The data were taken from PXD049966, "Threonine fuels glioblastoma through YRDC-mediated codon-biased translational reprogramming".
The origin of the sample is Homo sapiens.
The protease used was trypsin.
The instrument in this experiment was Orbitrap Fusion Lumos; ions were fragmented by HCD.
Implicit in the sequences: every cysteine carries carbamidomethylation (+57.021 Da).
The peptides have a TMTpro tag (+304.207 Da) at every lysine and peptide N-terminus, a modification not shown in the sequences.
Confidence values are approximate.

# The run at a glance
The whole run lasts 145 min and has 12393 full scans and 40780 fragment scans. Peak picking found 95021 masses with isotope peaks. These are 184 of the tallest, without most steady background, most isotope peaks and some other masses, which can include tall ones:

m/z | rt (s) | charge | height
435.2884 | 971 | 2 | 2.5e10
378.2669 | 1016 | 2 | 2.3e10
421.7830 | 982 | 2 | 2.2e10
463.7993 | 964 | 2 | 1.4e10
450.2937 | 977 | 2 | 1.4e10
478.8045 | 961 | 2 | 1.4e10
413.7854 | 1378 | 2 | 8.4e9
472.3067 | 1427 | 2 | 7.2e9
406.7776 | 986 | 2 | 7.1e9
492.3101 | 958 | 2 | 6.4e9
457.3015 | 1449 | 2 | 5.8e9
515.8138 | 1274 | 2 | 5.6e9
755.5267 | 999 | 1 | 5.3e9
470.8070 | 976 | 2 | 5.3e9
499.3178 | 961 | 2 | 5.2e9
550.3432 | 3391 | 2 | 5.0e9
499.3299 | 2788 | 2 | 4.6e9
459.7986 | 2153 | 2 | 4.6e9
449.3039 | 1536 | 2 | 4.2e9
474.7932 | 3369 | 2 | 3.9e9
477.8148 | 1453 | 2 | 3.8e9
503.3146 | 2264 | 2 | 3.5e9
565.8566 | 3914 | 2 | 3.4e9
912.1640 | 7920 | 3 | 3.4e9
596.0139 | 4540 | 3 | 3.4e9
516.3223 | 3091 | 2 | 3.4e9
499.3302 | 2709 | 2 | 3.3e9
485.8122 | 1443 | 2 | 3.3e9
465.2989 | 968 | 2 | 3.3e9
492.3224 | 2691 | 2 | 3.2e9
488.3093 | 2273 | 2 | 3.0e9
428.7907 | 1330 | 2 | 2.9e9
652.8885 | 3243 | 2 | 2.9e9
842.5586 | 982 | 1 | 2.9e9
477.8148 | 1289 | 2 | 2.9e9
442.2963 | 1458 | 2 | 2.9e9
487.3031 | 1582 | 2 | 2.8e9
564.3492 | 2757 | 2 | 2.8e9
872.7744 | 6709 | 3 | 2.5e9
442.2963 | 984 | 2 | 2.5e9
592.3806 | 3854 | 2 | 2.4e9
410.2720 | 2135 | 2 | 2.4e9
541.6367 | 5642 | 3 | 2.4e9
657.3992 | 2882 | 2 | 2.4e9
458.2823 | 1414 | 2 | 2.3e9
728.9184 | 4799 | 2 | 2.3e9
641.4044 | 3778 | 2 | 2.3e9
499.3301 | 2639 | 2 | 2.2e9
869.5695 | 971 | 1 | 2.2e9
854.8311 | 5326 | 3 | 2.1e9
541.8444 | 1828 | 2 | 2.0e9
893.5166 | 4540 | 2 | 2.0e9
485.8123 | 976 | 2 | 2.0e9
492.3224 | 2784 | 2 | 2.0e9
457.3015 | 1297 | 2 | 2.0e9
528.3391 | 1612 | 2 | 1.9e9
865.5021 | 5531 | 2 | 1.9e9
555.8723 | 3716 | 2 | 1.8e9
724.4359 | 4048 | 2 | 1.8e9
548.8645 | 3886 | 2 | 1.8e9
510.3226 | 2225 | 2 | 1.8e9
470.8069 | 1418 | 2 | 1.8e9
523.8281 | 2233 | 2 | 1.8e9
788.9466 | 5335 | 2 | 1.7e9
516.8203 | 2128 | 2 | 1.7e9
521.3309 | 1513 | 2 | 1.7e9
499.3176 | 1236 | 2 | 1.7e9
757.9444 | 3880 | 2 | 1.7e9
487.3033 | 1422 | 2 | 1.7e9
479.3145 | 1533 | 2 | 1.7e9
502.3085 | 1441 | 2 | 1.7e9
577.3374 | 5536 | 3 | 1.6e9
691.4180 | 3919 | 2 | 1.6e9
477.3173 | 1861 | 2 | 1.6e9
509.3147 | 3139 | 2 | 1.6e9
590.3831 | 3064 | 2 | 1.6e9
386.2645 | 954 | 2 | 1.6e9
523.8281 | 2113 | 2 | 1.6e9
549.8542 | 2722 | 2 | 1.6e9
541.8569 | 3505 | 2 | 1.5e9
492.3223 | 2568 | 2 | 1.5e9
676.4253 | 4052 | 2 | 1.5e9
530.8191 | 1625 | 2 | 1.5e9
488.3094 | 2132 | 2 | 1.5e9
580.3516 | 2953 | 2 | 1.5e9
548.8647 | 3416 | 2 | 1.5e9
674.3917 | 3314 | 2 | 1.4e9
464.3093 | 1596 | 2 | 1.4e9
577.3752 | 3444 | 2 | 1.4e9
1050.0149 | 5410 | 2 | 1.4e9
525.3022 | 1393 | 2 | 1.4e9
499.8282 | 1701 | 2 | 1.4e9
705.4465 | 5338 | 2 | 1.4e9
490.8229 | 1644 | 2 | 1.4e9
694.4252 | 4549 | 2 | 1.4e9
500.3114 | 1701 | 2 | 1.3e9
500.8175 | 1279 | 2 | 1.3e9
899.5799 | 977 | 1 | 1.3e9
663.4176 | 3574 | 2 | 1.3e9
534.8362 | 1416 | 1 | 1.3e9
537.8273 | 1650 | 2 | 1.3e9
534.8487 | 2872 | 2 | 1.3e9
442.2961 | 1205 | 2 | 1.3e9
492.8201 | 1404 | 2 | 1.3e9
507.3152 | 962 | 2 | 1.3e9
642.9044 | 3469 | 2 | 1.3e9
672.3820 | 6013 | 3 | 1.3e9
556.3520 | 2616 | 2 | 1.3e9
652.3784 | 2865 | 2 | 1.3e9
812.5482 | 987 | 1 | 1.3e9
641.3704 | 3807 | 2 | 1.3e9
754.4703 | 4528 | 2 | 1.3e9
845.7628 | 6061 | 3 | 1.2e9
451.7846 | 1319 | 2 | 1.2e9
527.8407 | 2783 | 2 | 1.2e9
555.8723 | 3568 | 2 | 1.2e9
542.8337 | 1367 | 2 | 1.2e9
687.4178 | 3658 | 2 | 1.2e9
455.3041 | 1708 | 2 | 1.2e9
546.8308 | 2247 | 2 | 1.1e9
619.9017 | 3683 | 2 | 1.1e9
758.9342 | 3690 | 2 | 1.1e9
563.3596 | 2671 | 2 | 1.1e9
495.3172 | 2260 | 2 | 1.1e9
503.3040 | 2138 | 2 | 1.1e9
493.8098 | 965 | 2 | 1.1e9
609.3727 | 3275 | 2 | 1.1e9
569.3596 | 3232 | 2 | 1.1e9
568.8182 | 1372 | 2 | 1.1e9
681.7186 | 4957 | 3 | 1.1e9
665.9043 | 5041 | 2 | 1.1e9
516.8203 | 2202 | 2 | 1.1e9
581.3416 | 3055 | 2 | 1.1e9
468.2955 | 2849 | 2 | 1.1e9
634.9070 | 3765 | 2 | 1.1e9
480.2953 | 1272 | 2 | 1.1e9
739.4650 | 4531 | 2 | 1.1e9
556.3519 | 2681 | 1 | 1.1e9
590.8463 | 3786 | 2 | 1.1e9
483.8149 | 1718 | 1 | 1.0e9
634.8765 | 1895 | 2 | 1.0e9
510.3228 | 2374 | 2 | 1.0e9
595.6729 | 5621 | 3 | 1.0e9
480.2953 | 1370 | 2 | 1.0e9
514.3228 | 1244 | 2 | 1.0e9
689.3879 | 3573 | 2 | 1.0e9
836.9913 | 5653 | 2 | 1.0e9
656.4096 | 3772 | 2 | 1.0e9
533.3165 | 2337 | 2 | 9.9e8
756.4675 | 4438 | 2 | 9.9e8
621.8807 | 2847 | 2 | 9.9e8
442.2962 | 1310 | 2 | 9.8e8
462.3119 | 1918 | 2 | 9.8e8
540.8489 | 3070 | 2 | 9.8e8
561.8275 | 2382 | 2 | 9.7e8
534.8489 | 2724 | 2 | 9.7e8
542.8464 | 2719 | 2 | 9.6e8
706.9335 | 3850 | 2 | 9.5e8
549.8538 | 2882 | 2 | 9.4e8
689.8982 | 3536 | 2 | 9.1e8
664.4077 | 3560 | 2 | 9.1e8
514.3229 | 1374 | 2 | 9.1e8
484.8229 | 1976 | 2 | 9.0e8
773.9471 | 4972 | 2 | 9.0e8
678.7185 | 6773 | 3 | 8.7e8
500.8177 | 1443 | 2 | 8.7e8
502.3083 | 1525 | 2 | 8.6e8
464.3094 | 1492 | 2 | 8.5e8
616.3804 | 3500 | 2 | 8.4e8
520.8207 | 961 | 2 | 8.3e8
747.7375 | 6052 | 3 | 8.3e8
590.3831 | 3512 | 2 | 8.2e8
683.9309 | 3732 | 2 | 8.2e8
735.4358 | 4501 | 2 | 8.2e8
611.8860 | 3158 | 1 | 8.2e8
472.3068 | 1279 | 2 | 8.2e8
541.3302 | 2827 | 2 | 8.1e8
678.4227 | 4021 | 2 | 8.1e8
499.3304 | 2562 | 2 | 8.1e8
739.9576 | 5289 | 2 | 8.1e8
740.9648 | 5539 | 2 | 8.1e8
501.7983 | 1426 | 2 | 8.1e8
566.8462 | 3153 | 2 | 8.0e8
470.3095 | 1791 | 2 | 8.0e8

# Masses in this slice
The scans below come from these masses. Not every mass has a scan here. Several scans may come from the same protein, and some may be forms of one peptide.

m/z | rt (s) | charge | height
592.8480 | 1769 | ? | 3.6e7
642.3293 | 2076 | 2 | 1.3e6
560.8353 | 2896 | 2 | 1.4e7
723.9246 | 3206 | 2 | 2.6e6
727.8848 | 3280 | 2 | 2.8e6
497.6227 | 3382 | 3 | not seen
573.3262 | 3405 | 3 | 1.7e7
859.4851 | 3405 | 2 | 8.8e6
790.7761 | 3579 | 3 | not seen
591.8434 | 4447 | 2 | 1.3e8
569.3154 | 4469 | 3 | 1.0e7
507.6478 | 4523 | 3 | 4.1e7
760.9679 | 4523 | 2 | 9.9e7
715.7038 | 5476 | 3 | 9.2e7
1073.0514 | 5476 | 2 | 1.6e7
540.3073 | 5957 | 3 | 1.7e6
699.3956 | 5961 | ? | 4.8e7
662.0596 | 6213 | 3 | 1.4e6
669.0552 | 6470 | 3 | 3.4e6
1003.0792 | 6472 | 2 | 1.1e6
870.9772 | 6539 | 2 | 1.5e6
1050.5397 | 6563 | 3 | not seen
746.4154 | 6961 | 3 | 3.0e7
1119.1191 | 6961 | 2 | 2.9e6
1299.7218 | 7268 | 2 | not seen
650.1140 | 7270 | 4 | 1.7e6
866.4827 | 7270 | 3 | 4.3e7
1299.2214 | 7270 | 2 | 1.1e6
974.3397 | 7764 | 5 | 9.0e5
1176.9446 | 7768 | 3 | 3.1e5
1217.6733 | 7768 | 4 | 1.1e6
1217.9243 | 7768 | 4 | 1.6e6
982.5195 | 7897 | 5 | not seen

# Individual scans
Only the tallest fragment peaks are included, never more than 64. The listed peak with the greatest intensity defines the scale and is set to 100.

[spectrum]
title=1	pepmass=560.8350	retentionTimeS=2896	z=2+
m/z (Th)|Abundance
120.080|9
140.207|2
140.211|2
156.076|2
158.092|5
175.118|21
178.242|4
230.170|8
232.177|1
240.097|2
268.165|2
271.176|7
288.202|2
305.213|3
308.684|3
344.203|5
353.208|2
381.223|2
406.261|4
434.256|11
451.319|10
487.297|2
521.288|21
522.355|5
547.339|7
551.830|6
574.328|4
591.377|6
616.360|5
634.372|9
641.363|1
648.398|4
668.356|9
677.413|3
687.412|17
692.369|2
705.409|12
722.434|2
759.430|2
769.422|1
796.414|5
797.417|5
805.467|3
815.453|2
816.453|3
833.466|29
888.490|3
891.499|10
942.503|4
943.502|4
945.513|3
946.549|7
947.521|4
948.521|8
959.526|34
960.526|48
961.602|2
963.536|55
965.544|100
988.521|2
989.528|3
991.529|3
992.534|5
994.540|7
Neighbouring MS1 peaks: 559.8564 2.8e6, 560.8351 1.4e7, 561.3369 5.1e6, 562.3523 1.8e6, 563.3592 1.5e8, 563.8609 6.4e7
Labelled peaks: 175.118 = y1 +R, 288.202 = y2 +I, 487.297 = y4 +AQ, 574.328 = y5 +S, 687.412 = y6 +I, 434.256 = b1 +E, 547.339 = b2 +I, 634.372 = b3 +S, 705.409 = b4 +A, 833.466 = b5 +Q, 946.549 = b6 +I, 158.092 = y1-NH3, 271.176 = y2-NH3, 616.360 = b3-H2O, 815.453 = b5-H2O, 406.261 = a1, 677.413 = a4, 805.467 = a5, 551.830 = precursor-H2O++, 305.213 = whole tag
Call: EISAQIR
Probability correct: 95%
Source protein: C-1-tetrahydrofolate synthase, cytoplasmic (MTHFD1, P11586) (or a close relative)

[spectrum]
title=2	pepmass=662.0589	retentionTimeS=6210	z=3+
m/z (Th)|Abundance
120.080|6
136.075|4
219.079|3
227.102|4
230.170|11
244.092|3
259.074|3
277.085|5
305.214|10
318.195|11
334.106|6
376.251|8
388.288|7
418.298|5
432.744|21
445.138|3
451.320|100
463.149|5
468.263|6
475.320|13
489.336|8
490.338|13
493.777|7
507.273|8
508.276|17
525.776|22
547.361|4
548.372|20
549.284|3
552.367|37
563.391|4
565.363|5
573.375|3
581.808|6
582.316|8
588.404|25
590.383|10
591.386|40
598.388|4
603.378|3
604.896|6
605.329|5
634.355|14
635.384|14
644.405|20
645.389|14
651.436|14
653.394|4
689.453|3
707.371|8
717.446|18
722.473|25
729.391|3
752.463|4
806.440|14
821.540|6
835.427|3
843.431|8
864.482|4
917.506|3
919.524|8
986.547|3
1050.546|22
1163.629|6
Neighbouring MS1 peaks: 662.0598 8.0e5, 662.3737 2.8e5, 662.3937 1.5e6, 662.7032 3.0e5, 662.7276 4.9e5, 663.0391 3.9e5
Labelled peaks: 451.320 = y1 +K, 552.367 = y2 +T, 651.436 = y3 +V, 722.473 = y4 +A, 821.540 = y5 +V, 475.320 = b2 +GI, 588.404 = b3 +I, 717.446 = b4 +E, 864.482 = b5 +M(ox), 1050.546 = b7 +AD, 1163.629 = b8 +L, 917.506 = b6-H2O, 986.547 = b7-CH4SO, 689.453 = a4, 219.079 = int M(ox)A, 259.074 = int EM(ox)-H2O, 277.085 = int EM(ox), 334.106 = int M(ox)AD, 463.149 = int EM(ox)AD, 305.214 = whole tag
Call: GIIEM(ox)ADLVAVTK
Probability correct: 98%
Source protein: Methylmalonic aciduria type A protein, mitochondrial (MMAA, Q8IVH4)

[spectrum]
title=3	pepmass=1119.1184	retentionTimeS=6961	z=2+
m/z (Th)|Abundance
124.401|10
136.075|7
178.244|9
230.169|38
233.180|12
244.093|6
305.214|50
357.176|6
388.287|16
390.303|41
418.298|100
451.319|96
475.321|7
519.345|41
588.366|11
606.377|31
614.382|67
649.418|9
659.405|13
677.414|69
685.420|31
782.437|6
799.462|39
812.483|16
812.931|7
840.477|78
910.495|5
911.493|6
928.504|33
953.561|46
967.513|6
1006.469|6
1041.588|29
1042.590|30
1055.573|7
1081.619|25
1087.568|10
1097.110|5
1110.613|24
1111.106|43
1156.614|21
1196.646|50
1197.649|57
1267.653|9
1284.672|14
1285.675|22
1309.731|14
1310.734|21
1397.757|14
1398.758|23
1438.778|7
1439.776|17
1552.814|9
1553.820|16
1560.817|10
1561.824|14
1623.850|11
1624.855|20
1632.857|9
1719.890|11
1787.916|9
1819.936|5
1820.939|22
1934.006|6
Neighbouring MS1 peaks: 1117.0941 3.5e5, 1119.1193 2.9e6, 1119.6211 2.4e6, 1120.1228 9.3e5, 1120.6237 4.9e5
Labelled peaks: 451.319 = y1 +K, 614.382 = y2 +Y, 685.420 = y3 +A, 799.462 = y4 +N, 928.504 = y5 +E, 1041.588 = y6 +I, 1156.614 = y7 +D, 1284.672 = y8 +Q, 1397.757 = y9 +L, 1560.817 = y10 +Y, 1819.936 = y13 +TSA, 418.298 = b1 +I, 519.345 = b2 +T, 606.377 = b3 +S, 677.414 = b4 +A, 840.477 = b5 +Y, 953.561 = b6 +L, 1081.619 = b7 +Q, 1196.646 = b8 +D, 1309.731 = b9 +I, 1438.778 = b10 +E, 1552.814 = b11 +N, 1623.850 = b12 +A, 782.437 = y4-NH3, 910.495 = y5-H2O, 1267.653 = y8-NH3, 588.366 = b3-H2O, 659.405 = b4-H2O, 390.303 = a1, 649.418 = a4, 812.483 = a5, 1110.613 = precursor-NH3++, 244.093 = int QD, 357.176 = int LQD, 136.075 = immonium Y, 305.214 = whole tag, 911.493 = y5-H2O isotope, 1042.590 = y6 isotope, 1111.106 = precursor-NH3++ isotope, 1197.649 = b8 isotope, 1285.675 = y8 isotope, 1310.734 = b9 isotope, 1398.758 = y9 isotope, 1553.820 = b11 isotope, 1561.824 = y10 isotope, 1624.855 = b12 isotope
Call: ITSAYLQDIENAYK
Probability correct: 99%
Source protein: NADH dehydrogenase [ubiquinone] 1 alpha subcomplex subunit 10, mitochondrial (NDUFA10, O95299)

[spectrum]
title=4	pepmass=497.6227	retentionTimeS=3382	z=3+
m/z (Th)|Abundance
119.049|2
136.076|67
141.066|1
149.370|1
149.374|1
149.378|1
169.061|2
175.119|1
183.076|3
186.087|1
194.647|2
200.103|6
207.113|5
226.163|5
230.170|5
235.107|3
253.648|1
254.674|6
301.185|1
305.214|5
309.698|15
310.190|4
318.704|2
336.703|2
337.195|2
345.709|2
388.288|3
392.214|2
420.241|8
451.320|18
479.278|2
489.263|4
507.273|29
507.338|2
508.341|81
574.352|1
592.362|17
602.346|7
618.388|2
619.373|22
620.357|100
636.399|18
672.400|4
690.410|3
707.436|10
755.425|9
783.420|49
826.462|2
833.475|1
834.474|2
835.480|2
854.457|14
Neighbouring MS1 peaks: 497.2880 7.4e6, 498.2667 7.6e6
Labelled peaks: no assignments
Call: unidentified

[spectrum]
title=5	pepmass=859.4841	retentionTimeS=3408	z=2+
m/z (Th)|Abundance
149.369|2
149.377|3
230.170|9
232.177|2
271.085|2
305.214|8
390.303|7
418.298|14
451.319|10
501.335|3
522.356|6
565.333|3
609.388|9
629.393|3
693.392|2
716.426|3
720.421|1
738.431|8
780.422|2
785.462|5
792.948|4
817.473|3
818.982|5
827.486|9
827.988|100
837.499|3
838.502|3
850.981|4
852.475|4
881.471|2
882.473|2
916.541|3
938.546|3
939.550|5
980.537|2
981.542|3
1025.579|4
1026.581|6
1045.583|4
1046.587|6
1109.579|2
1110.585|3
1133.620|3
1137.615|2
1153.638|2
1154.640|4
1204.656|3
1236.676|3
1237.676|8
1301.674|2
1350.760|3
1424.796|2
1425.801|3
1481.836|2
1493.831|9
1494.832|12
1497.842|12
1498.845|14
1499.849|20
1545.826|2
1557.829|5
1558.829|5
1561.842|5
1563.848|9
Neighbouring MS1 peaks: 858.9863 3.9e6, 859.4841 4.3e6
Labelled peaks: 451.319 = y1 +K, 522.356 = y2 +A, 609.388 = y3 +S, 738.431 = y4 +E, 837.499 = y5 +V, 938.546 = y6 +T, 1025.579 = y7 +S, 1153.638 = y8 +Q, 418.298 = b1 +L, 565.333 = b2 +M(ox), 693.392 = b3 +Q, 780.422 = b4 +S, 881.471 = b5 +T, 980.537 = b6 +V, 1109.579 = b7 +E, 720.421 = y4-H2O, 1236.676 = y9-CH4SO, 501.335 = b2-CH4SO, 629.393 = b3-CH4SO, 716.426 = b4-CH4SO, 817.473 = b5-CH4SO, 916.541 = b6-CH4SO, 1045.583 = b7-CH4SO, 390.303 = a1, 827.486 = precursor-CH4SO++, 305.214 = whole tag
Call: LM(ox)QSTVESAK
Probability correct: 99%
Source protein: C-1-tetrahydrofolate synthase, cytoplasmic (MTHFD1, P11586)

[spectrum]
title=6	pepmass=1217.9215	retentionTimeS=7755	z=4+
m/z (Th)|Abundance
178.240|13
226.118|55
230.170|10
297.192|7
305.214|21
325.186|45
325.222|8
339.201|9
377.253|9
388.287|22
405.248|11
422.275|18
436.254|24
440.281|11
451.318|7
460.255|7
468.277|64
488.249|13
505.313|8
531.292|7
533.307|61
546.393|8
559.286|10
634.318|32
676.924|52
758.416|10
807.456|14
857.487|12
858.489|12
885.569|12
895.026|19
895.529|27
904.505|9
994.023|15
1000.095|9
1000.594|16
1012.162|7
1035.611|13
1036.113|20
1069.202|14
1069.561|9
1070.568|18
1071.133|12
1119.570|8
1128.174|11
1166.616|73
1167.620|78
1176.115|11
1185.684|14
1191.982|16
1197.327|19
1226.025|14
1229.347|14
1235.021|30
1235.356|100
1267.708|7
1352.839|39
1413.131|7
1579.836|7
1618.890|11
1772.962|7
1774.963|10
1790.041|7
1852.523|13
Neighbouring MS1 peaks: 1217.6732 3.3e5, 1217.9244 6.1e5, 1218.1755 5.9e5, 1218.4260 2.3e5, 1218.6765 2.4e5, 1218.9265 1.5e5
Labelled peaks: 634.318 = y6, 1069.561 = y10, 1166.616 = y11 +P, 468.277 = b1 +Y, 807.456 = b4 +PLE, 1352.839 = b6 +IK, 676.924 = b6++, 1790.041 = b10, 895.529 = b10++, 1000.594 = b12++ +PL, 1036.113 = b13++ +A, 1128.174 = b15++ +AI, 1185.684 = b16++ +D, 1197.327 = b24+++, 1235.021 = b25+++ +L, 440.281 = a1, 325.186 = int PQV, 339.201 = int QPL, 405.248 = int LPPP, 436.254 = int PPLQ, 488.249 = int PQVY, 533.307 = int PPPLQ, 559.286 = int PQVYA, 885.569 = int PLEIK, 305.214 = whole tag, 1167.620 = y11 isotope, 1235.356 = b25+++ isotope
Call: YPLEIKPPN(deam)QPLAAIDSENVENDKLPPPLQPQVYAG
Probability correct: 60%
Other candidates: YPLEIKPPNQ(deam)PLAAIDSENVENDKLPPPLQPQVYAG, 20%; YPLEIKPPNQPLAAIDSENVENDKLPPPLQPQVYAG at M+1, 5%
Source protein: Rab5 GDP/GTP exchange factor (RABGEF1, Q9UJ41)

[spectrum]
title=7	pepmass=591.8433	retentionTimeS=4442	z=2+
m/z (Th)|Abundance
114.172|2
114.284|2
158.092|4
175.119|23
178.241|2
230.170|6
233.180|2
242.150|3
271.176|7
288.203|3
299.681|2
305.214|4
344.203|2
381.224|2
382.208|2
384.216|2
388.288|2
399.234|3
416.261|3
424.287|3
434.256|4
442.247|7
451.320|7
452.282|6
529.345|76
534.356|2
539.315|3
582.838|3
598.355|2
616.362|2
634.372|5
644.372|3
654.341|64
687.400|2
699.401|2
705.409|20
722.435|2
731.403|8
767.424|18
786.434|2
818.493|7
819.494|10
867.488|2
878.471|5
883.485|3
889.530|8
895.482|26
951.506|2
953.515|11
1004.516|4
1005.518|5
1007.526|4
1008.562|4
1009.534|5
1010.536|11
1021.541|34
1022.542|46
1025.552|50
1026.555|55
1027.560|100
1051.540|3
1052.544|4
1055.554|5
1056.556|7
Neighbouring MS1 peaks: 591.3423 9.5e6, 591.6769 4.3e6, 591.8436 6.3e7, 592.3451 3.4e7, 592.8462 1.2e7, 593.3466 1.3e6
Labelled peaks: 175.119 = y1 +R, 288.203 = y2 +I, 416.261 = y3 +Q, 529.345 = y4 +I, 644.372 = y5 +D, 731.403 = y6 +S, 452.282 = b1 +F, 539.315 = b2 +S, 654.341 = b3 +D, 767.424 = b4 +I, 895.482 = b5 +Q, 1008.562 = b6 +I, 158.092 = y1-NH3, 271.176 = y2-NH3, 399.234 = y3-NH3, 424.287 = a1, 867.488 = a5, 582.838 = precursor-H2O++, 305.214 = whole tag
Call: FSDIQIR
Probability correct: 99%
Source protein: C-1-tetrahydrofolate synthase, cytoplasmic (MTHFD1, P11586)

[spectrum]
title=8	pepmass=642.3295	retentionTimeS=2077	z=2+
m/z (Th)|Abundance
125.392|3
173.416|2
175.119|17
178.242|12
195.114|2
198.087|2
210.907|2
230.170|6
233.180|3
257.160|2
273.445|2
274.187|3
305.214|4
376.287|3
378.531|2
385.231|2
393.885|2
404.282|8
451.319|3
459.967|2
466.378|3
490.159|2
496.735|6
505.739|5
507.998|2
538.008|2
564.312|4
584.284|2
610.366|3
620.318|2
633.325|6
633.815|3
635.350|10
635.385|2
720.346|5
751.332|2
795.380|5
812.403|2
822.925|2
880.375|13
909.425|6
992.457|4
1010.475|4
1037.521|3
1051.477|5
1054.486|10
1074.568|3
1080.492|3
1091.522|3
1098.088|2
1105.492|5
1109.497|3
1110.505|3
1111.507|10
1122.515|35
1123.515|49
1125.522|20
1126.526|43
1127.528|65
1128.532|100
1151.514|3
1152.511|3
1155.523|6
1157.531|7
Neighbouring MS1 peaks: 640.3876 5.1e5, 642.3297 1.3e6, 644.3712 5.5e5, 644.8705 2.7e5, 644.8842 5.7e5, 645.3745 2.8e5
Labelled peaks: 175.119 = y1 +R, 274.187 = y2 +V, 720.346 = y6, 880.375 = y7 +C, 404.282 = b1 +V, 564.312 = b2 +C, 635.350 = b3 +A, 795.380 = b4 +C, 909.425 = b5 +N, 1010.475 = b6 +T, 257.160 = y2-NH3, 992.457 = b6-H2O, 1091.522 = b7-H2O, 376.287 = a1, 633.325 = precursor-H2O++, 633.815 = precursor-NH3++, 305.214 = whole tag
Call: VCACNTVR
Probability correct: 99%
Source protein: Integrator complex subunit 8 (INTS8, Q75QN2)

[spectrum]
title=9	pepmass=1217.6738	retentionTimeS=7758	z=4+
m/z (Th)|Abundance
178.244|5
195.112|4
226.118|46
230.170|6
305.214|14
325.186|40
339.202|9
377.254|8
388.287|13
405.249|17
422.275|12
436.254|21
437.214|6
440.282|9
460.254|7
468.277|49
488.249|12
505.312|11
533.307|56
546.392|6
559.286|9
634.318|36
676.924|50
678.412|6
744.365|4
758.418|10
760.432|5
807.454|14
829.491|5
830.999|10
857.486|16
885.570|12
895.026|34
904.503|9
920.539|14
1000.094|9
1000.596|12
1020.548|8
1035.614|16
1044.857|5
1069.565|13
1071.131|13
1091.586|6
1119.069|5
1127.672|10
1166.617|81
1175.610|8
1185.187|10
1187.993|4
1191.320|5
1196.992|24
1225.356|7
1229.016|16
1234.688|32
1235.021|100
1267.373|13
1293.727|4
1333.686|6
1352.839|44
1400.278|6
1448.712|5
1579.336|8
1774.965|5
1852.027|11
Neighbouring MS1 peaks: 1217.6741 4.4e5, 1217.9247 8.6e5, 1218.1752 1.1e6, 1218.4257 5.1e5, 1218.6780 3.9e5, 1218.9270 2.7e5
Labelled peaks: 634.318 = y6, 1069.565 = y10, 1166.617 = y11 +P, 468.277 = b1 +Y, 678.412 = b3 +PL, 807.454 = b4 +E, 920.539 = b5 +I, 1352.839 = b6 +K, 676.924 = b6++, 830.999 = b9++ +PPN, 895.026 = b10++ +Q, 1000.094 = b12++ +PL, 1035.614 = b13++ +A, 1071.131 = b14++ +A, 1127.672 = b15++ +I, 1185.187 = b16++ +D, 1196.992 = b24+++, 1234.688 = b25+++ +L, 440.282 = a1, 195.112 = int PP, 226.118 = int QP, 325.186 = int PQV, 339.202 = int QPL, 405.249 = int LPPP, 436.254 = int PPLQ, 437.214 = int PPNQ, 488.249 = int PQVY, 533.307 = int PPPLQ, 546.392 = int IK, 559.286 = int PQVYA, 885.570 = int PLEIK, 305.214 = whole tag, 1000.596 = b12++ isotope, 1235.021 = b25+++ isotope
Call: YPLEIKPPNQPLAAIDSENVENDKLPPPLQPQVYAG
Probability correct: 90%
Source protein: Rab5 GDP/GTP exchange factor (RABGEF1, Q9UJ41)

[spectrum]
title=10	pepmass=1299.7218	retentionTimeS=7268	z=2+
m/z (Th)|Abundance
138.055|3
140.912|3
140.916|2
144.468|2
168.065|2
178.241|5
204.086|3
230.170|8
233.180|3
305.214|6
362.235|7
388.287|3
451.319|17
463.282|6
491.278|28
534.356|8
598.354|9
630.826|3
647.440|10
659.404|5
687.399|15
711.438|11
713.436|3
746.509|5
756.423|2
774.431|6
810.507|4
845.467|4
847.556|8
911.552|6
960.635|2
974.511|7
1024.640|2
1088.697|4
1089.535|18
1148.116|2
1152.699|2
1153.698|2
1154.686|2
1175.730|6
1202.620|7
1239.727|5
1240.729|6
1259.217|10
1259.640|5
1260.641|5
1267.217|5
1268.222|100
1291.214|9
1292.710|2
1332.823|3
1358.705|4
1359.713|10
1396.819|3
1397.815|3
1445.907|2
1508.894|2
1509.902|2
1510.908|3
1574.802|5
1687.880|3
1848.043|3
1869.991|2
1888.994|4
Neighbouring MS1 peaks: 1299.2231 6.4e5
Labelled peaks: 451.319 = y1 +K, 598.354 = y2 +M(ox), 711.438 = y3 +L, 810.507 = y4 +V, 911.552 = y5 +T, 1024.640 = y6 +L, 1152.699 = y8 +GA, 1239.727 = y9 +S, 1508.894 = y12 +LGV, 362.235 = b1 +G, 491.278 = b2 +E, 687.399 = b4 +PV, 774.431 = b5 +S, 845.467 = b6 +A, 974.511 = b7 +E, 1089.535 = b8 +D, 1202.620 = b9 +L, 1259.640 = b10 +G, 1358.705 = b11 +V, 534.356 = y2-CH4SO, 647.440 = y3-CH4SO, 746.509 = y4-CH4SO, 847.556 = y5-CH4SO, 960.635 = y6-CH4SO, 1088.697 = y8-CH4SO, 1175.730 = y9-CH4SO, 756.423 = b5-H2O, 463.282 = a2, 659.404 = a4, 1267.217 = precursor-CH4SO++, 305.214 = whole tag, 1153.698 = y8 isotope, 1240.729 = y9 isotope, 1260.641 = b10 isotope, 1359.713 = b11 isotope, 1509.902 = y12 isotope, 1510.908 = y12 2nd isotope
Call: GEPVSAEDLGVSGALTVLM(ox)K at M+1
Probability correct: 99%
Source protein: C-1-tetrahydrofolate synthase, cytoplasmic (MTHFD1, P11586)

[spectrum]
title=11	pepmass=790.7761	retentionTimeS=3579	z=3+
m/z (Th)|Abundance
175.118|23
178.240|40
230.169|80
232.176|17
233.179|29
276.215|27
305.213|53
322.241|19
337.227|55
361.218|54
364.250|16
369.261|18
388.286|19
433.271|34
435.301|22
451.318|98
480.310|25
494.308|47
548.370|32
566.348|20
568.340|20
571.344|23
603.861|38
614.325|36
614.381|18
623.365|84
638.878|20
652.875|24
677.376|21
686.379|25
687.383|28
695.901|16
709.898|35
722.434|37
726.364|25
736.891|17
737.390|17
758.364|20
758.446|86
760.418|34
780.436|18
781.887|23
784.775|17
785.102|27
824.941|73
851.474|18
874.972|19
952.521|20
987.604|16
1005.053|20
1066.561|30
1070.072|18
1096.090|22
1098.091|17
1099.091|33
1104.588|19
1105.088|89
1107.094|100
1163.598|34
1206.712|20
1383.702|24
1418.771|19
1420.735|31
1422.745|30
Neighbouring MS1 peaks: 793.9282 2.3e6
Labelled peaks: 451.318 = y1 +K, 566.348 = y2 +D, 623.365 = y3 +G, 722.434 = y4 +V, 851.474 = y5 +E, 952.521 = y6 +T, 1066.561 = y7 +N, 1383.702 = y10 +PGY, 369.261 = b1++ +K, 987.604 = b3 +YS, 494.308 = b3++, 571.344 = b5++ +PG, 652.875 = b6++ +Y, 709.898 = b7++ +N, 760.418 = b8++ +T, 824.941 = b9++ +E, 784.775 = precursor-H2O+++, 785.102 = precursor-NH3+++, 305.213 = whole tag
Call: KYSPGYNTEVGDK
Probability correct: 99%
Source protein: NADH dehydrogenase [ubiquinone] 1 alpha subcomplex subunit 10, mitochondrial (NDUFA10, O95299)

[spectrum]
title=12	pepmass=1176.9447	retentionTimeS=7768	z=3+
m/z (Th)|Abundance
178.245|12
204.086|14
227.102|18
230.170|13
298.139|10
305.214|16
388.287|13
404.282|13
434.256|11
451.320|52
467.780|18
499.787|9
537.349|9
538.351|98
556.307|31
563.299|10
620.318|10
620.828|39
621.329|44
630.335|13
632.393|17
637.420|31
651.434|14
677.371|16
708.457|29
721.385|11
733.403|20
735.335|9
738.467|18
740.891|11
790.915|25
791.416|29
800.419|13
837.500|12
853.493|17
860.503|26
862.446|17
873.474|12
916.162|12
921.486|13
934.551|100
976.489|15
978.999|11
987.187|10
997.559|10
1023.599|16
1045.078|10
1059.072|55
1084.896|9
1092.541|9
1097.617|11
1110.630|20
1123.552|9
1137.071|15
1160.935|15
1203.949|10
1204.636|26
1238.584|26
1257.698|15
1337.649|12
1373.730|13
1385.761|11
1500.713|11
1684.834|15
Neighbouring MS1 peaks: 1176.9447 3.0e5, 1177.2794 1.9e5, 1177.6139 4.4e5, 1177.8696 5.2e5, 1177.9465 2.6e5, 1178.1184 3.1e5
Labelled peaks: 451.320 = y1 +K, 538.351 = y2 +S, 651.434 = y3 +L, 738.467 = y4 +S, 853.493 = y5 +D, 1023.599 = y7 +GL, 1110.630 = y8 +S, 1257.698 = y9 +F, 1385.761 = y11 +GA, 404.282 = b1 +V, 632.393 = b3 +LD, 860.503 = b5 +LD, 997.559 = b6 +H, 556.307 = b7++ +N, 620.828 = b8++ +E, 677.371 = b9++ +I, 790.915 = b12-H2O++, 1092.541 = b18-NH3++, 305.214 = whole tag, 621.329 = b8++ isotope, 791.416 = b12-H2O++ isotope
Call: VLDLDHNEISGTIEDTSGAFSGLDSLSK
Probability correct: 99%
Source protein: Leucine-rich repeats and immunoglobulin-like domains protein 1 (LRIG1, Q96JA1)

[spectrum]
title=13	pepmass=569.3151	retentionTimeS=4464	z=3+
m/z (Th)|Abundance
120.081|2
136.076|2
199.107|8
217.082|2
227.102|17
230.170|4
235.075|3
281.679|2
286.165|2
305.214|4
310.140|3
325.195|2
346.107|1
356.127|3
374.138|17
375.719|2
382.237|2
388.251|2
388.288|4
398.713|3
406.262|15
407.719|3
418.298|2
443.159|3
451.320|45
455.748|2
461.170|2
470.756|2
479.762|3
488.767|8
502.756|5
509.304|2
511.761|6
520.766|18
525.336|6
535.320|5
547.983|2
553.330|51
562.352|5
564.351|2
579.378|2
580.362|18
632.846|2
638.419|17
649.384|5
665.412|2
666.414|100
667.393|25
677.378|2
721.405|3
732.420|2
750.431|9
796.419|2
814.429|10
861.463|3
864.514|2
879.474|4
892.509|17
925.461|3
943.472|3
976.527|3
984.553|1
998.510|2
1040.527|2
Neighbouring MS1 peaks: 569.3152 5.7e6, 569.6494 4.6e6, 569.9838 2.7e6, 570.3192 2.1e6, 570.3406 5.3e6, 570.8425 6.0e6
Labelled peaks: 451.320 = y1 +K, 580.362 = y2 +E, 667.393 = y3 +S, 814.429 = y4 +M(ox), 407.719 = y4++, 943.472 = y5 +E, 1040.527 = y6 +P, 520.766 = y6++, 406.262 = b1 +T, 553.330 = b2 +F, 666.414 = b3 +L, 892.509 = b5 +PE, 562.352 = y2-H2O, 281.679 = y2-H2O++, 649.384 = y3-H2O, 325.195 = y3-H2O++, 750.431 = y4-CH4SO, 796.419 = y4-H2O, 375.719 = y4-CH4SO++, 398.713 = y4-H2O++, 879.474 = y5-CH4SO, 925.461 = y5-H2O, 976.527 = y6-CH4SO, 488.767 = y6-CH4SO++, 511.761 = y6-H2O++, 535.320 = b2-H2O, 525.336 = a2, 638.419 = a3, 864.514 = a5, 547.983 = precursor-CH4SO+++, 199.107 = int PE-CO, 217.082 = int SE, 227.102 = int PE, 235.075 = int M(ox)S, 356.127 = int PEM(ox)-H2O, 374.138 = int PEM(ox), 461.170 = int PEM(ox)S, 120.081 = immonium F, 305.214 = whole tag
Call: TFLPEM(ox)SEK
Probability correct: 99%
Source protein: NADH dehydrogenase [ubiquinone] 1 alpha subcomplex subunit 10, mitochondrial (NDUFA10, O95299)

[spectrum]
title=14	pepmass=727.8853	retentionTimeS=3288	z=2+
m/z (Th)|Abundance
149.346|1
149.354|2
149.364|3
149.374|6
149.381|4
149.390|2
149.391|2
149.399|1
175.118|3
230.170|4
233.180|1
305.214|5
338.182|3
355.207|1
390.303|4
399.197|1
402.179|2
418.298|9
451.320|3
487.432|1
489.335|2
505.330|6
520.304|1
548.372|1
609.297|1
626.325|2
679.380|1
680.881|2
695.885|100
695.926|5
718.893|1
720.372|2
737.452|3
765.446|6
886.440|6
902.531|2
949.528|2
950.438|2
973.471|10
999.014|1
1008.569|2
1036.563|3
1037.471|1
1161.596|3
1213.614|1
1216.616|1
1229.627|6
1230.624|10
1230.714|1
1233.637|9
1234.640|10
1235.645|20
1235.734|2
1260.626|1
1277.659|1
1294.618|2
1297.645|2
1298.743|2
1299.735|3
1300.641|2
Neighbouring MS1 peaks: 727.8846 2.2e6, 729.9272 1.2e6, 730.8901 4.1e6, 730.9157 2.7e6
Labelled peaks: 175.118 = y1 +R, 950.438 = y8, 1037.471 = y9 +S, 418.298 = b1 +L, 505.330 = b2 +S, 765.446 = b4 +PY, 949.528 = b6 +PS, 1036.563 = b7 +S, 355.207 = y3-CH4SO, 402.179 = y3-NH3, 626.325 = y6-CH4SO, 886.440 = y8-CH4SO, 973.471 = y9-CH4SO, 390.303 = a1, 737.452 = a4, 1008.569 = a7, 695.885 = precursor-CH4SO++, 305.214 = whole tag
Call: LSPYPSSPM(ox)R
Probability correct: 90%
Source protein: WD repeat-containing protein 47 (WDR47, O94967)

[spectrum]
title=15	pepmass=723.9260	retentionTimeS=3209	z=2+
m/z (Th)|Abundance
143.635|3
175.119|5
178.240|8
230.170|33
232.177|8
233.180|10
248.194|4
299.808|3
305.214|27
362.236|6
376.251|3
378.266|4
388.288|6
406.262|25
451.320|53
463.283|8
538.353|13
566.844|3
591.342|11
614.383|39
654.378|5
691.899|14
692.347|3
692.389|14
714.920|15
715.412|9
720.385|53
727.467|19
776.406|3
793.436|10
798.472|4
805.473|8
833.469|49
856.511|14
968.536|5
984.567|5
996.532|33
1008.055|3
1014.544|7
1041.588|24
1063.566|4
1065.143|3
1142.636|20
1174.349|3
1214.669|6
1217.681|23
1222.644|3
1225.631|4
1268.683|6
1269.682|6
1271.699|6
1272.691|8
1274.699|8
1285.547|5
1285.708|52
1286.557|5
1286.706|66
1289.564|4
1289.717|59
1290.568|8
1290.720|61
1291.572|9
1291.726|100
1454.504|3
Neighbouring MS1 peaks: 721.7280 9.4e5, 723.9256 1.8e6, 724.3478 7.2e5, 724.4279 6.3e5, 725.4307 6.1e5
Labelled peaks: 451.320 = y1 +K, 614.383 = y2 +Y, 727.467 = y3 +I, 856.511 = y4 +E, 984.567 = y5 +Q, 1041.588 = y6 +G, 406.262 = b1 +T, 463.283 = b2 +G, 591.342 = b3 +Q, 720.385 = b4 +E, 833.469 = b5 +I, 996.532 = b6 +Y, 378.266 = a1, 692.389 = a4, 805.473 = a5, 968.536 = a6, 714.920 = precursor-H2O++, 715.412 = precursor-NH3++, 305.214 = whole tag
Call: TGQEIYK
Probability correct: 99%
Source protein: Rab5 GDP/GTP exchange factor (RABGEF1, Q9UJ41)

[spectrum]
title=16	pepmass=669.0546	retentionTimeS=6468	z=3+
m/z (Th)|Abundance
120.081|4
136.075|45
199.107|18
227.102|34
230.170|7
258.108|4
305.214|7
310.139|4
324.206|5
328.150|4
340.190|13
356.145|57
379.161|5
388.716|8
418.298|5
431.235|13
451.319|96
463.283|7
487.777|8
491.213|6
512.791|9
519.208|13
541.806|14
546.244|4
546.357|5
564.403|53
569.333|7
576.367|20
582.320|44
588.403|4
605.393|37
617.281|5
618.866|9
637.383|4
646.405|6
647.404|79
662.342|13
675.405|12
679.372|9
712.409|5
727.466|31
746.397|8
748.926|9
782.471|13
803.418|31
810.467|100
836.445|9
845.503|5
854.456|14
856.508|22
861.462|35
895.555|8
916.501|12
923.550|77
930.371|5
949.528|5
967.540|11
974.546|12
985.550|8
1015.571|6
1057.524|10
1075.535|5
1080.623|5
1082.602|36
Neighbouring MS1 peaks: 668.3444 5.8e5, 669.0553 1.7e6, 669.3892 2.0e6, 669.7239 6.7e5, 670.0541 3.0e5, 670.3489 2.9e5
Labelled peaks: 451.319 = y1 +K, 564.403 = y2 +I, 727.466 = y3 +Y, 856.508 = y4 +E, 985.550 = y5 +E, 1082.602 = y6 +P, 541.806 = y6++, 463.283 = b2 +GT, 576.367 = b3 +L, 647.404 = b4 +A, 810.467 = b5 +Y, 923.550 = b6 +L, 967.540 = y5-H2O, 782.471 = a5, 895.555 = a6, 199.107 = int PE-CO, 227.102 = int PE, 356.145 = int PEE, 519.208 = int PEEY, 136.075 = immonium Y, 305.214 = whole tag
Call: GTLAYLPEEYIK
Probability correct: 99%
Source protein: Interleukin-1 receptor-associated kinase 1 (IRAK1, P51617)

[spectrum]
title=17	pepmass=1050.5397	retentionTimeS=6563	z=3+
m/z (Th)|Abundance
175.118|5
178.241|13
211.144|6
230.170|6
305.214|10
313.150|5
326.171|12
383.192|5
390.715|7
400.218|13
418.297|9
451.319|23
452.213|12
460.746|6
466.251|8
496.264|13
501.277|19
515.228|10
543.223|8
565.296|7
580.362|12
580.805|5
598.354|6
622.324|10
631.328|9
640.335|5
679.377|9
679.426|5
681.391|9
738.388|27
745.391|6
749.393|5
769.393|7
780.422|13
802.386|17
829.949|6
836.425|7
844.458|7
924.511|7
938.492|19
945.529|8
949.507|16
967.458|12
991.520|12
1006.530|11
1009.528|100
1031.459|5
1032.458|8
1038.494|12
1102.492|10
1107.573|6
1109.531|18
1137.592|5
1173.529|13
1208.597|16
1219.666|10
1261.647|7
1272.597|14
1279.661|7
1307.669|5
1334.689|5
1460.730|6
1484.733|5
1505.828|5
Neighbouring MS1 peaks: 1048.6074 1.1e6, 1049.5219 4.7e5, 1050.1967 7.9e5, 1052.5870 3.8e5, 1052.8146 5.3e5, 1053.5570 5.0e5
Labelled peaks: 451.319 = y1 +K, 598.354 = y2 +M(ox), 745.391 = y3 +M(ox), 844.458 = y4 +V, 749.393 = b4, 836.425 = b5 +S, 949.507 = b6 +L, 1006.530 = b7 +G, 1107.573 = b8 +T, 1279.661 = b10 +AT, 1505.828 = b12 +II, 681.391 = y3-CH4SO, 1137.592 = y7-CH4SO, 1261.647 = b10-H2O, 305.214 = whole tag
Call: VANCSLGTATIISENLNNEVM(ox)M(ox)K
Probability correct: 99%
Source protein: Rab11 family-interacting protein 1 (RAB11FIP1, Q6WKZ4)
Likely also present: NM(ox)ITGTAPLDGCILVVAANDGPM(ox)PQTR (3+), giving 175.118 = y1, 501.277 = y4, 679.377 = b3, 780.422 = b4, 802.386 = y7, 938.492 = b6, 1009.528 = b7, 1031.459 = y9, 1102.492 = y10, 1173.529 = y11, 1219.666 = b9, 1272.597 = y12, 1334.689 = b10

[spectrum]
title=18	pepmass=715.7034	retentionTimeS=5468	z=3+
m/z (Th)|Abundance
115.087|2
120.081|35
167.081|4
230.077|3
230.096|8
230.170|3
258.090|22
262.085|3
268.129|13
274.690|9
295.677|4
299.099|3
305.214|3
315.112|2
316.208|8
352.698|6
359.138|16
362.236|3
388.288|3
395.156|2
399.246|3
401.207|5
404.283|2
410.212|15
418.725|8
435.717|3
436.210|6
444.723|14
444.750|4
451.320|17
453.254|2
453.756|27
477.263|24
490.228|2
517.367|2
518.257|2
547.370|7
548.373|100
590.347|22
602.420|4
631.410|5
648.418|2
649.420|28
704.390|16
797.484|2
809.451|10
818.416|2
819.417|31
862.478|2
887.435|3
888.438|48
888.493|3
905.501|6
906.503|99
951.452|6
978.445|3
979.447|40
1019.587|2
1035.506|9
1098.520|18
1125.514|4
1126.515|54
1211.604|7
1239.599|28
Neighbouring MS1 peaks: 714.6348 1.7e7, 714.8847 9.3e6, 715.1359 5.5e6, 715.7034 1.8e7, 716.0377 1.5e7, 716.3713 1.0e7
Labelled peaks: 451.320 = y1 +K, 548.373 = y2 +P, 274.690 = y2++, 649.420 = y3 +T, 809.451 = y4 +C, 906.503 = y5 +P, 453.756 = y5++, 1019.587 = y6 +I, 362.236 = b1 +G, 477.263 = b2 +D, 590.347 = b3 +L, 704.390 = b4 +N, 819.417 = b5 +D, 979.447 = b6 +C, 1126.515 = b7 +F, 1239.599 = b8 +I, 631.410 = y3-H2O, 316.208 = y3-H2O++, 888.493 = y5-H2O, 444.750 = y5-H2O++, 951.452 = a6, 1098.520 = a7, 1211.604 = a8, 230.077 = int ND, 230.096 = int PC-CO, 258.090 = int PC, 262.085 = int CT, 359.138 = int PCT, 120.081 = immonium F, 305.214 = whole tag
Call: GDLNDCFIPCTPK
Probability correct: 99%
Source protein: C-1-tetrahydrofolate synthase, cytoplasmic (MTHFD1, P11586)

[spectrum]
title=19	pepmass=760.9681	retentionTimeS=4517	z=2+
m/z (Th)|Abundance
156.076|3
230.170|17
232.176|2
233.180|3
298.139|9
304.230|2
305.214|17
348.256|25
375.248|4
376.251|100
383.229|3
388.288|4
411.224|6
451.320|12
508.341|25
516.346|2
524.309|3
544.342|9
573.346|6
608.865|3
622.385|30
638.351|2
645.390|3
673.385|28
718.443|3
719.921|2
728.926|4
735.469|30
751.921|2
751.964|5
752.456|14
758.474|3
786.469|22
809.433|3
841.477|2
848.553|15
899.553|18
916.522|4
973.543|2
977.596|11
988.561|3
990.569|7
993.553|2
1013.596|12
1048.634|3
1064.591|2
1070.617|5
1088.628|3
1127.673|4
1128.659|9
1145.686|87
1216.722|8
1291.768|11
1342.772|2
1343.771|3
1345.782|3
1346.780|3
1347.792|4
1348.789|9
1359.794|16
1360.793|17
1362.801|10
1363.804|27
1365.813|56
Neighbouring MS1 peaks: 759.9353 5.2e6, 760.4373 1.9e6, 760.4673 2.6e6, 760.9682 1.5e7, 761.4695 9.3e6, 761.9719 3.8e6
Labelled peaks: 451.320 = y1 +K, 508.341 = y2 +G, 622.385 = y3 +N, 735.469 = y4 +L, 848.553 = y5 +I, 977.596 = y6 +E, 1048.634 = y7 +A, 1145.686 = y8 +P, 573.346 = y8++, 376.251 = b1 +A, 544.342 = b3 +PA, 673.385 = b4 +E, 786.469 = b5 +I, 899.553 = b6 +L, 1013.596 = b7 +N, 1070.617 = b8 +G, 718.443 = y4-NH3, 1127.673 = y8-H2O, 1128.659 = y8-NH3, 348.256 = a1, 516.346 = a3, 645.390 = a4, 758.474 = a5, 751.964 = precursor-H2O++, 752.456 = precursor-NH3++, 298.139 = int PAE, 411.224 = int PAEI, 524.309 = int PAEIL, 638.351 = int PAEILN, 305.214 = whole tag
Call: APAEILNGK
Probability correct: 99%
Source protein: C-1-tetrahydrofolate synthase, cytoplasmic (MTHFD1, P11586)

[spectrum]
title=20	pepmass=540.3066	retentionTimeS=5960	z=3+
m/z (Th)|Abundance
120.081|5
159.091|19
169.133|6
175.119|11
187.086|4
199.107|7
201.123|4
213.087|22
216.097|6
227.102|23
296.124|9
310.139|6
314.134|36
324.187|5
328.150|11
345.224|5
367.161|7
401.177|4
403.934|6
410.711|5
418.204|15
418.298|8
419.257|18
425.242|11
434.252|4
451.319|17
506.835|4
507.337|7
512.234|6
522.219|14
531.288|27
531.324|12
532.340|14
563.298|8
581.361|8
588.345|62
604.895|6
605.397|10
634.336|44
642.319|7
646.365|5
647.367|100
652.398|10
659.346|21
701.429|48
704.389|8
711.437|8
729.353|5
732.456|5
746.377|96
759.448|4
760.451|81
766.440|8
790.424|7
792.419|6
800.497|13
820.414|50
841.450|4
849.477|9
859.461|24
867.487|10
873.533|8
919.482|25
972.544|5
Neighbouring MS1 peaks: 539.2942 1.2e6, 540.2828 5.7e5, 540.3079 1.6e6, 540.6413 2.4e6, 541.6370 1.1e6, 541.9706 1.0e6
Labelled peaks: 175.119 = y1 +R, 418.204 = y3 +NE, 531.288 = y4 +L, 659.346 = y5 +Q, 746.377 = y6 +S, 859.461 = y7 +L, 972.544 = y8 +L, 419.257 = b1 +N, 532.340 = b2 +L, 647.367 = b3 +D, 760.451 = b4 +L, 873.533 = b5 +L, 401.177 = y3-NH3, 642.319 = y5-NH3, 729.353 = y6-NH3, 841.450 = y7-H2O, 732.456 = a4, 201.123 = int LS, 216.097 = int SQ
Call: NLDLLSQLNER
Probability correct: 99%
Source protein: Rab5 GDP/GTP exchange factor (RABGEF1, Q9UJ41)
Likely also present: EEAWVIGSVVAR (3+), giving 345.224 = y3, 531.324 = y5, 563.298 = b2, 588.345 = y6, 634.336 = b3, 701.429 = y7, 800.497 = y8, 820.414 = b4, 919.482 = b5

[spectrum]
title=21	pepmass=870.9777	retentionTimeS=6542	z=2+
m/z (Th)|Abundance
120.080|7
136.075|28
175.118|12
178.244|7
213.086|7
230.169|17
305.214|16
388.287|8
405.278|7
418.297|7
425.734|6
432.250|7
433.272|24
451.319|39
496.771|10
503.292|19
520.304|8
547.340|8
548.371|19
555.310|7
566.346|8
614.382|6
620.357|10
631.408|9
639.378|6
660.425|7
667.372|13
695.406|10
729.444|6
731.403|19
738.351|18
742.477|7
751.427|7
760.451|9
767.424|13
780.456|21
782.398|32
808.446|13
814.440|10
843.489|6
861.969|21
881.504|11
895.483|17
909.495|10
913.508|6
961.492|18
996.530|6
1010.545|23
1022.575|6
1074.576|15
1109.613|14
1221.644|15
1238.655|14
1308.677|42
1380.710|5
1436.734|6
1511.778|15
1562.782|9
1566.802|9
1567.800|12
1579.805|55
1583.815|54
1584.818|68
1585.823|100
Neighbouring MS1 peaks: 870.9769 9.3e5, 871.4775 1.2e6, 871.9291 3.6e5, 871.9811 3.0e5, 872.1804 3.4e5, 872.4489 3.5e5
Labelled peaks: 175.118 = y1 +R, 503.292 = y4 +QLS, 731.403 = y6 +VE, 961.492 = y8 +TE, 1074.576 = y9 +L, 1221.644 = y10 +F, 1308.677 = y11 +S, 433.272 = b1 +Q, 520.304 = b2 +S, 667.372 = b3 +F, 780.456 = b4 +L, 881.504 = b5 +T, 1010.545 = b6 +E, 1109.613 = b7 +V, 1238.655 = b8 +E, 405.278 = a1, 639.378 = a3, 861.969 = precursor-H2O++, 120.080 = immonium F, 305.214 = whole tag
Call: QSFLTEVEQLSR
Probability correct: 99%
Source protein: Interleukin-1 receptor-associated kinase 1 (IRAK1, P51617)

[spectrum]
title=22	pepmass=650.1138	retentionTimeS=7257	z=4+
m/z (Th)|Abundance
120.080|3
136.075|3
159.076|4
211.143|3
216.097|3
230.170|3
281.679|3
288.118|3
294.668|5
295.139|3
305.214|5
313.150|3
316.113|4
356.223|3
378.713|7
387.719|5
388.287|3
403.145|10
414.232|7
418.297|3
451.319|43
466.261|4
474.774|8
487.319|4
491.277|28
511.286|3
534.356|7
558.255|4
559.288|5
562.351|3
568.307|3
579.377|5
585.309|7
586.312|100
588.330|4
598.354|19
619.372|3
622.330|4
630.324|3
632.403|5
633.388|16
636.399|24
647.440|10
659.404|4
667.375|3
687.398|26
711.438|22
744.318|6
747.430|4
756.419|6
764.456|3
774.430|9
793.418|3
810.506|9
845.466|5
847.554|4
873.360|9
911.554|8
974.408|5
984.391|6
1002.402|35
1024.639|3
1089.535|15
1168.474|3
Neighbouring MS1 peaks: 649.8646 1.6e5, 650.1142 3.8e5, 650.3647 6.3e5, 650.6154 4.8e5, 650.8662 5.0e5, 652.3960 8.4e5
Labelled peaks: 451.319 = y1 +K, 598.354 = y2 +M(ox), 711.438 = y3 +L, 356.223 = y3++, 810.506 = y4 +V, 911.554 = y5 +T, 1024.639 = y6 +L, 491.277 = b2 +GE, 588.330 = b3 +P, 687.398 = b4 +V, 774.430 = b5 +S, 845.466 = b6 +A, 1089.535 = b8 +ED, 534.356 = y2-CH4SO, 647.440 = y3-CH4SO, 847.554 = y5-CH4SO, 756.419 = b5-H2O, 659.404 = a4, 216.097 = int SGA, 288.118 = int SAE, 316.113 = int AED, 403.145 = int SAED, 305.214 = whole tag
Call: GEPVSAEDLGVSGALTVLM(ox)K
Probability correct: 99%
Source protein: C-1-tetrahydrofolate synthase, cytoplasmic (MTHFD1, P11586)

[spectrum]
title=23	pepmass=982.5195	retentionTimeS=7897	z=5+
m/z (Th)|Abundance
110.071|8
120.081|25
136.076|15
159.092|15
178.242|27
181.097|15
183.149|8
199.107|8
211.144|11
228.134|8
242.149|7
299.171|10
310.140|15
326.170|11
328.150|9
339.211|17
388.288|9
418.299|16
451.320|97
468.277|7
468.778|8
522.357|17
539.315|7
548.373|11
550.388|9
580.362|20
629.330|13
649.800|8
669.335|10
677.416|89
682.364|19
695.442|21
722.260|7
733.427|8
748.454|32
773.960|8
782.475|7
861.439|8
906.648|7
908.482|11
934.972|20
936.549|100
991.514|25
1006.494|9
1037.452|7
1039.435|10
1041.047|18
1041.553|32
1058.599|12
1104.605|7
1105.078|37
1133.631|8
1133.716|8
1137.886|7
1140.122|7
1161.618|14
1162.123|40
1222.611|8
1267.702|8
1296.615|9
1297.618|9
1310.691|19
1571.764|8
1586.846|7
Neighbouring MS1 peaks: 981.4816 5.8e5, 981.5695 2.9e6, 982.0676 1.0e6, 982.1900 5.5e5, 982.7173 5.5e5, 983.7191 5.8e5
Labelled peaks: 451.320 = y1 +K, 580.362 = y2 +E, 677.416 = y3 +P, 339.211 = y3++, 748.454 = y4 +A, 468.277 = b1 +Y, 861.439 = b13++, 934.972 = b14++ +F, 991.514 = b15++ +L, 1041.047 = b16++ +V, 1105.078 = b17++ +Q, 1161.618 = b18++ +L, 183.149 = int LP-CO, 211.144 = int LP, 228.134 = int LN, 242.149 = int QL, 299.171 = int INA, 326.170 = int PLD, 110.071 = immonium H, 120.081 = immonium F, 136.076 = immonium Y, 1041.553 = b16++ isotope
Call: YITSLNEDSTVHGFLVQLPLDSENSINTEEVINAIAPEK
Probability correct: 90%
Source protein: C-1-tetrahydrofolate synthase, cytoplasmic (MTHFD1, P11586)

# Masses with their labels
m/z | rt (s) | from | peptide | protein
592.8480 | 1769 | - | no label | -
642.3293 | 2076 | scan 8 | VCACNTVR | INTS8
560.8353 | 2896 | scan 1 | EISAQIR | MTHFD1 (or a close relative)
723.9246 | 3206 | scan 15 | TGQEIYK | RABGEF1
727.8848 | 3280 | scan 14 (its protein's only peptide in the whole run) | LSPYPSSPM(ox)R | WDR47 (rests on one peptide)
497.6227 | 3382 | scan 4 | no label | -
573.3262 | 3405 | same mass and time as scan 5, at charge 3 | LM(ox)QSTVESAK | MTHFD1
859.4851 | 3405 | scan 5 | LM(ox)QSTVESAK | MTHFD1
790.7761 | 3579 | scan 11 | KYSPGYNTEVGDK | NDUFA10
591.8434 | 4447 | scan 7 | FSDIQIR | MTHFD1
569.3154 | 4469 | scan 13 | TFLPEM(ox)SEK | NDUFA10
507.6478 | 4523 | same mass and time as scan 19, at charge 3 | APAEILNGK | MTHFD1
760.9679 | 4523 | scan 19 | APAEILNGK | MTHFD1
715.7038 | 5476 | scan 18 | GDLNDCFIPCTPK | MTHFD1
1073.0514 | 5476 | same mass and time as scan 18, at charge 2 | GDLNDCFIPCTPK | MTHFD1
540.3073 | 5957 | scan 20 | NLDLLSQLNER | RABGEF1
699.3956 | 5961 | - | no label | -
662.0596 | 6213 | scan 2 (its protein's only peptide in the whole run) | GIIEM(ox)ADLVAVTK | MMAA (rests on one peptide)
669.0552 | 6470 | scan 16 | GTLAYLPEEYIK | IRAK1
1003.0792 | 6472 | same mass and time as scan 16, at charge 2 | GTLAYLPEEYIK | IRAK1
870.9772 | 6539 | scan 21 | QSFLTEVEQLSR | IRAK1
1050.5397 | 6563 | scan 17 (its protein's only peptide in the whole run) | VANCSLGTATIISENLNNEVM(ox)M(ox)K | RAB11FIP1 (rests on one peptide)
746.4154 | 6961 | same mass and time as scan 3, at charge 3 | ITSAYLQDIENAYK | NDUFA10
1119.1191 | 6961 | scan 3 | ITSAYLQDIENAYK | NDUFA10
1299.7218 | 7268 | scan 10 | GEPVSAEDLGVSGALTVLM(ox)K at M+1 | MTHFD1
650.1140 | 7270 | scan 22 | GEPVSAEDLGVSGALTVLM(ox)K | MTHFD1
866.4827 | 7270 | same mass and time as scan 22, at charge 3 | GEPVSAEDLGVSGALTVLM(ox)K | MTHFD1
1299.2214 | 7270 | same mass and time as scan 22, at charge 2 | GEPVSAEDLGVSGALTVLM(ox)K | MTHFD1
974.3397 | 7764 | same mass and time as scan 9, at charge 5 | YPLEIKPPNQPLAAIDSENVENDKLPPPLQPQVYAG | RABGEF1
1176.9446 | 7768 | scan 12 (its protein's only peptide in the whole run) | VLDLDHNEISGTIEDTSGAFSGLDSLSK | LRIG1 (rests on one peptide)
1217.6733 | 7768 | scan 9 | YPLEIKPPNQPLAAIDSENVENDKLPPPLQPQVYAG | RABGEF1
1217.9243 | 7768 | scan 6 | YPLEIKPPN(deam)QPLAAIDSENVENDKLPPPLQPQVYAG (modification uncertain) | RABGEF1
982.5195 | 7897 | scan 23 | YITSLNEDSTVHGFLVQLPLDSENSINTEEVINAIAPEK | MTHFD1

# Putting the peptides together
- Scans 1, 5, 7, 10, 18, 19, 22 and 23: 7 peptides of C-1-tetrahydrofolate synthase, cytoplasmic (MTHFD1, P11586). These scans cover residues 2-17, 84-122, 138-150, 283-292, 489-495 and 597-616 of its 935 residues. 1 of the peptides could also come from a close relative.
- Scans 3, 11 and 13: 3 peptides of NADH dehydrogenase [ubiquinone] 1 alpha subcomplex subunit 10, mitochondrial (NDUFA10, O95299). These scans cover residues 229-242, 244-252 and 338-350 of its 355 residues.
- Scans 6, 9, 15 and 20: 3 peptides of Rab5 GDP/GTP exchange factor (RABGEF1, Q9UJ41). These scans cover residues 152-158, 413-423 and 456-491 of its 491 residues.
- Scans 16 and 21: 2 peptides of Interleukin-1 receptor-associated kinase 1 (IRAK1, P51617). These scans cover residues 254-265 and 386-397 of its 712 residues.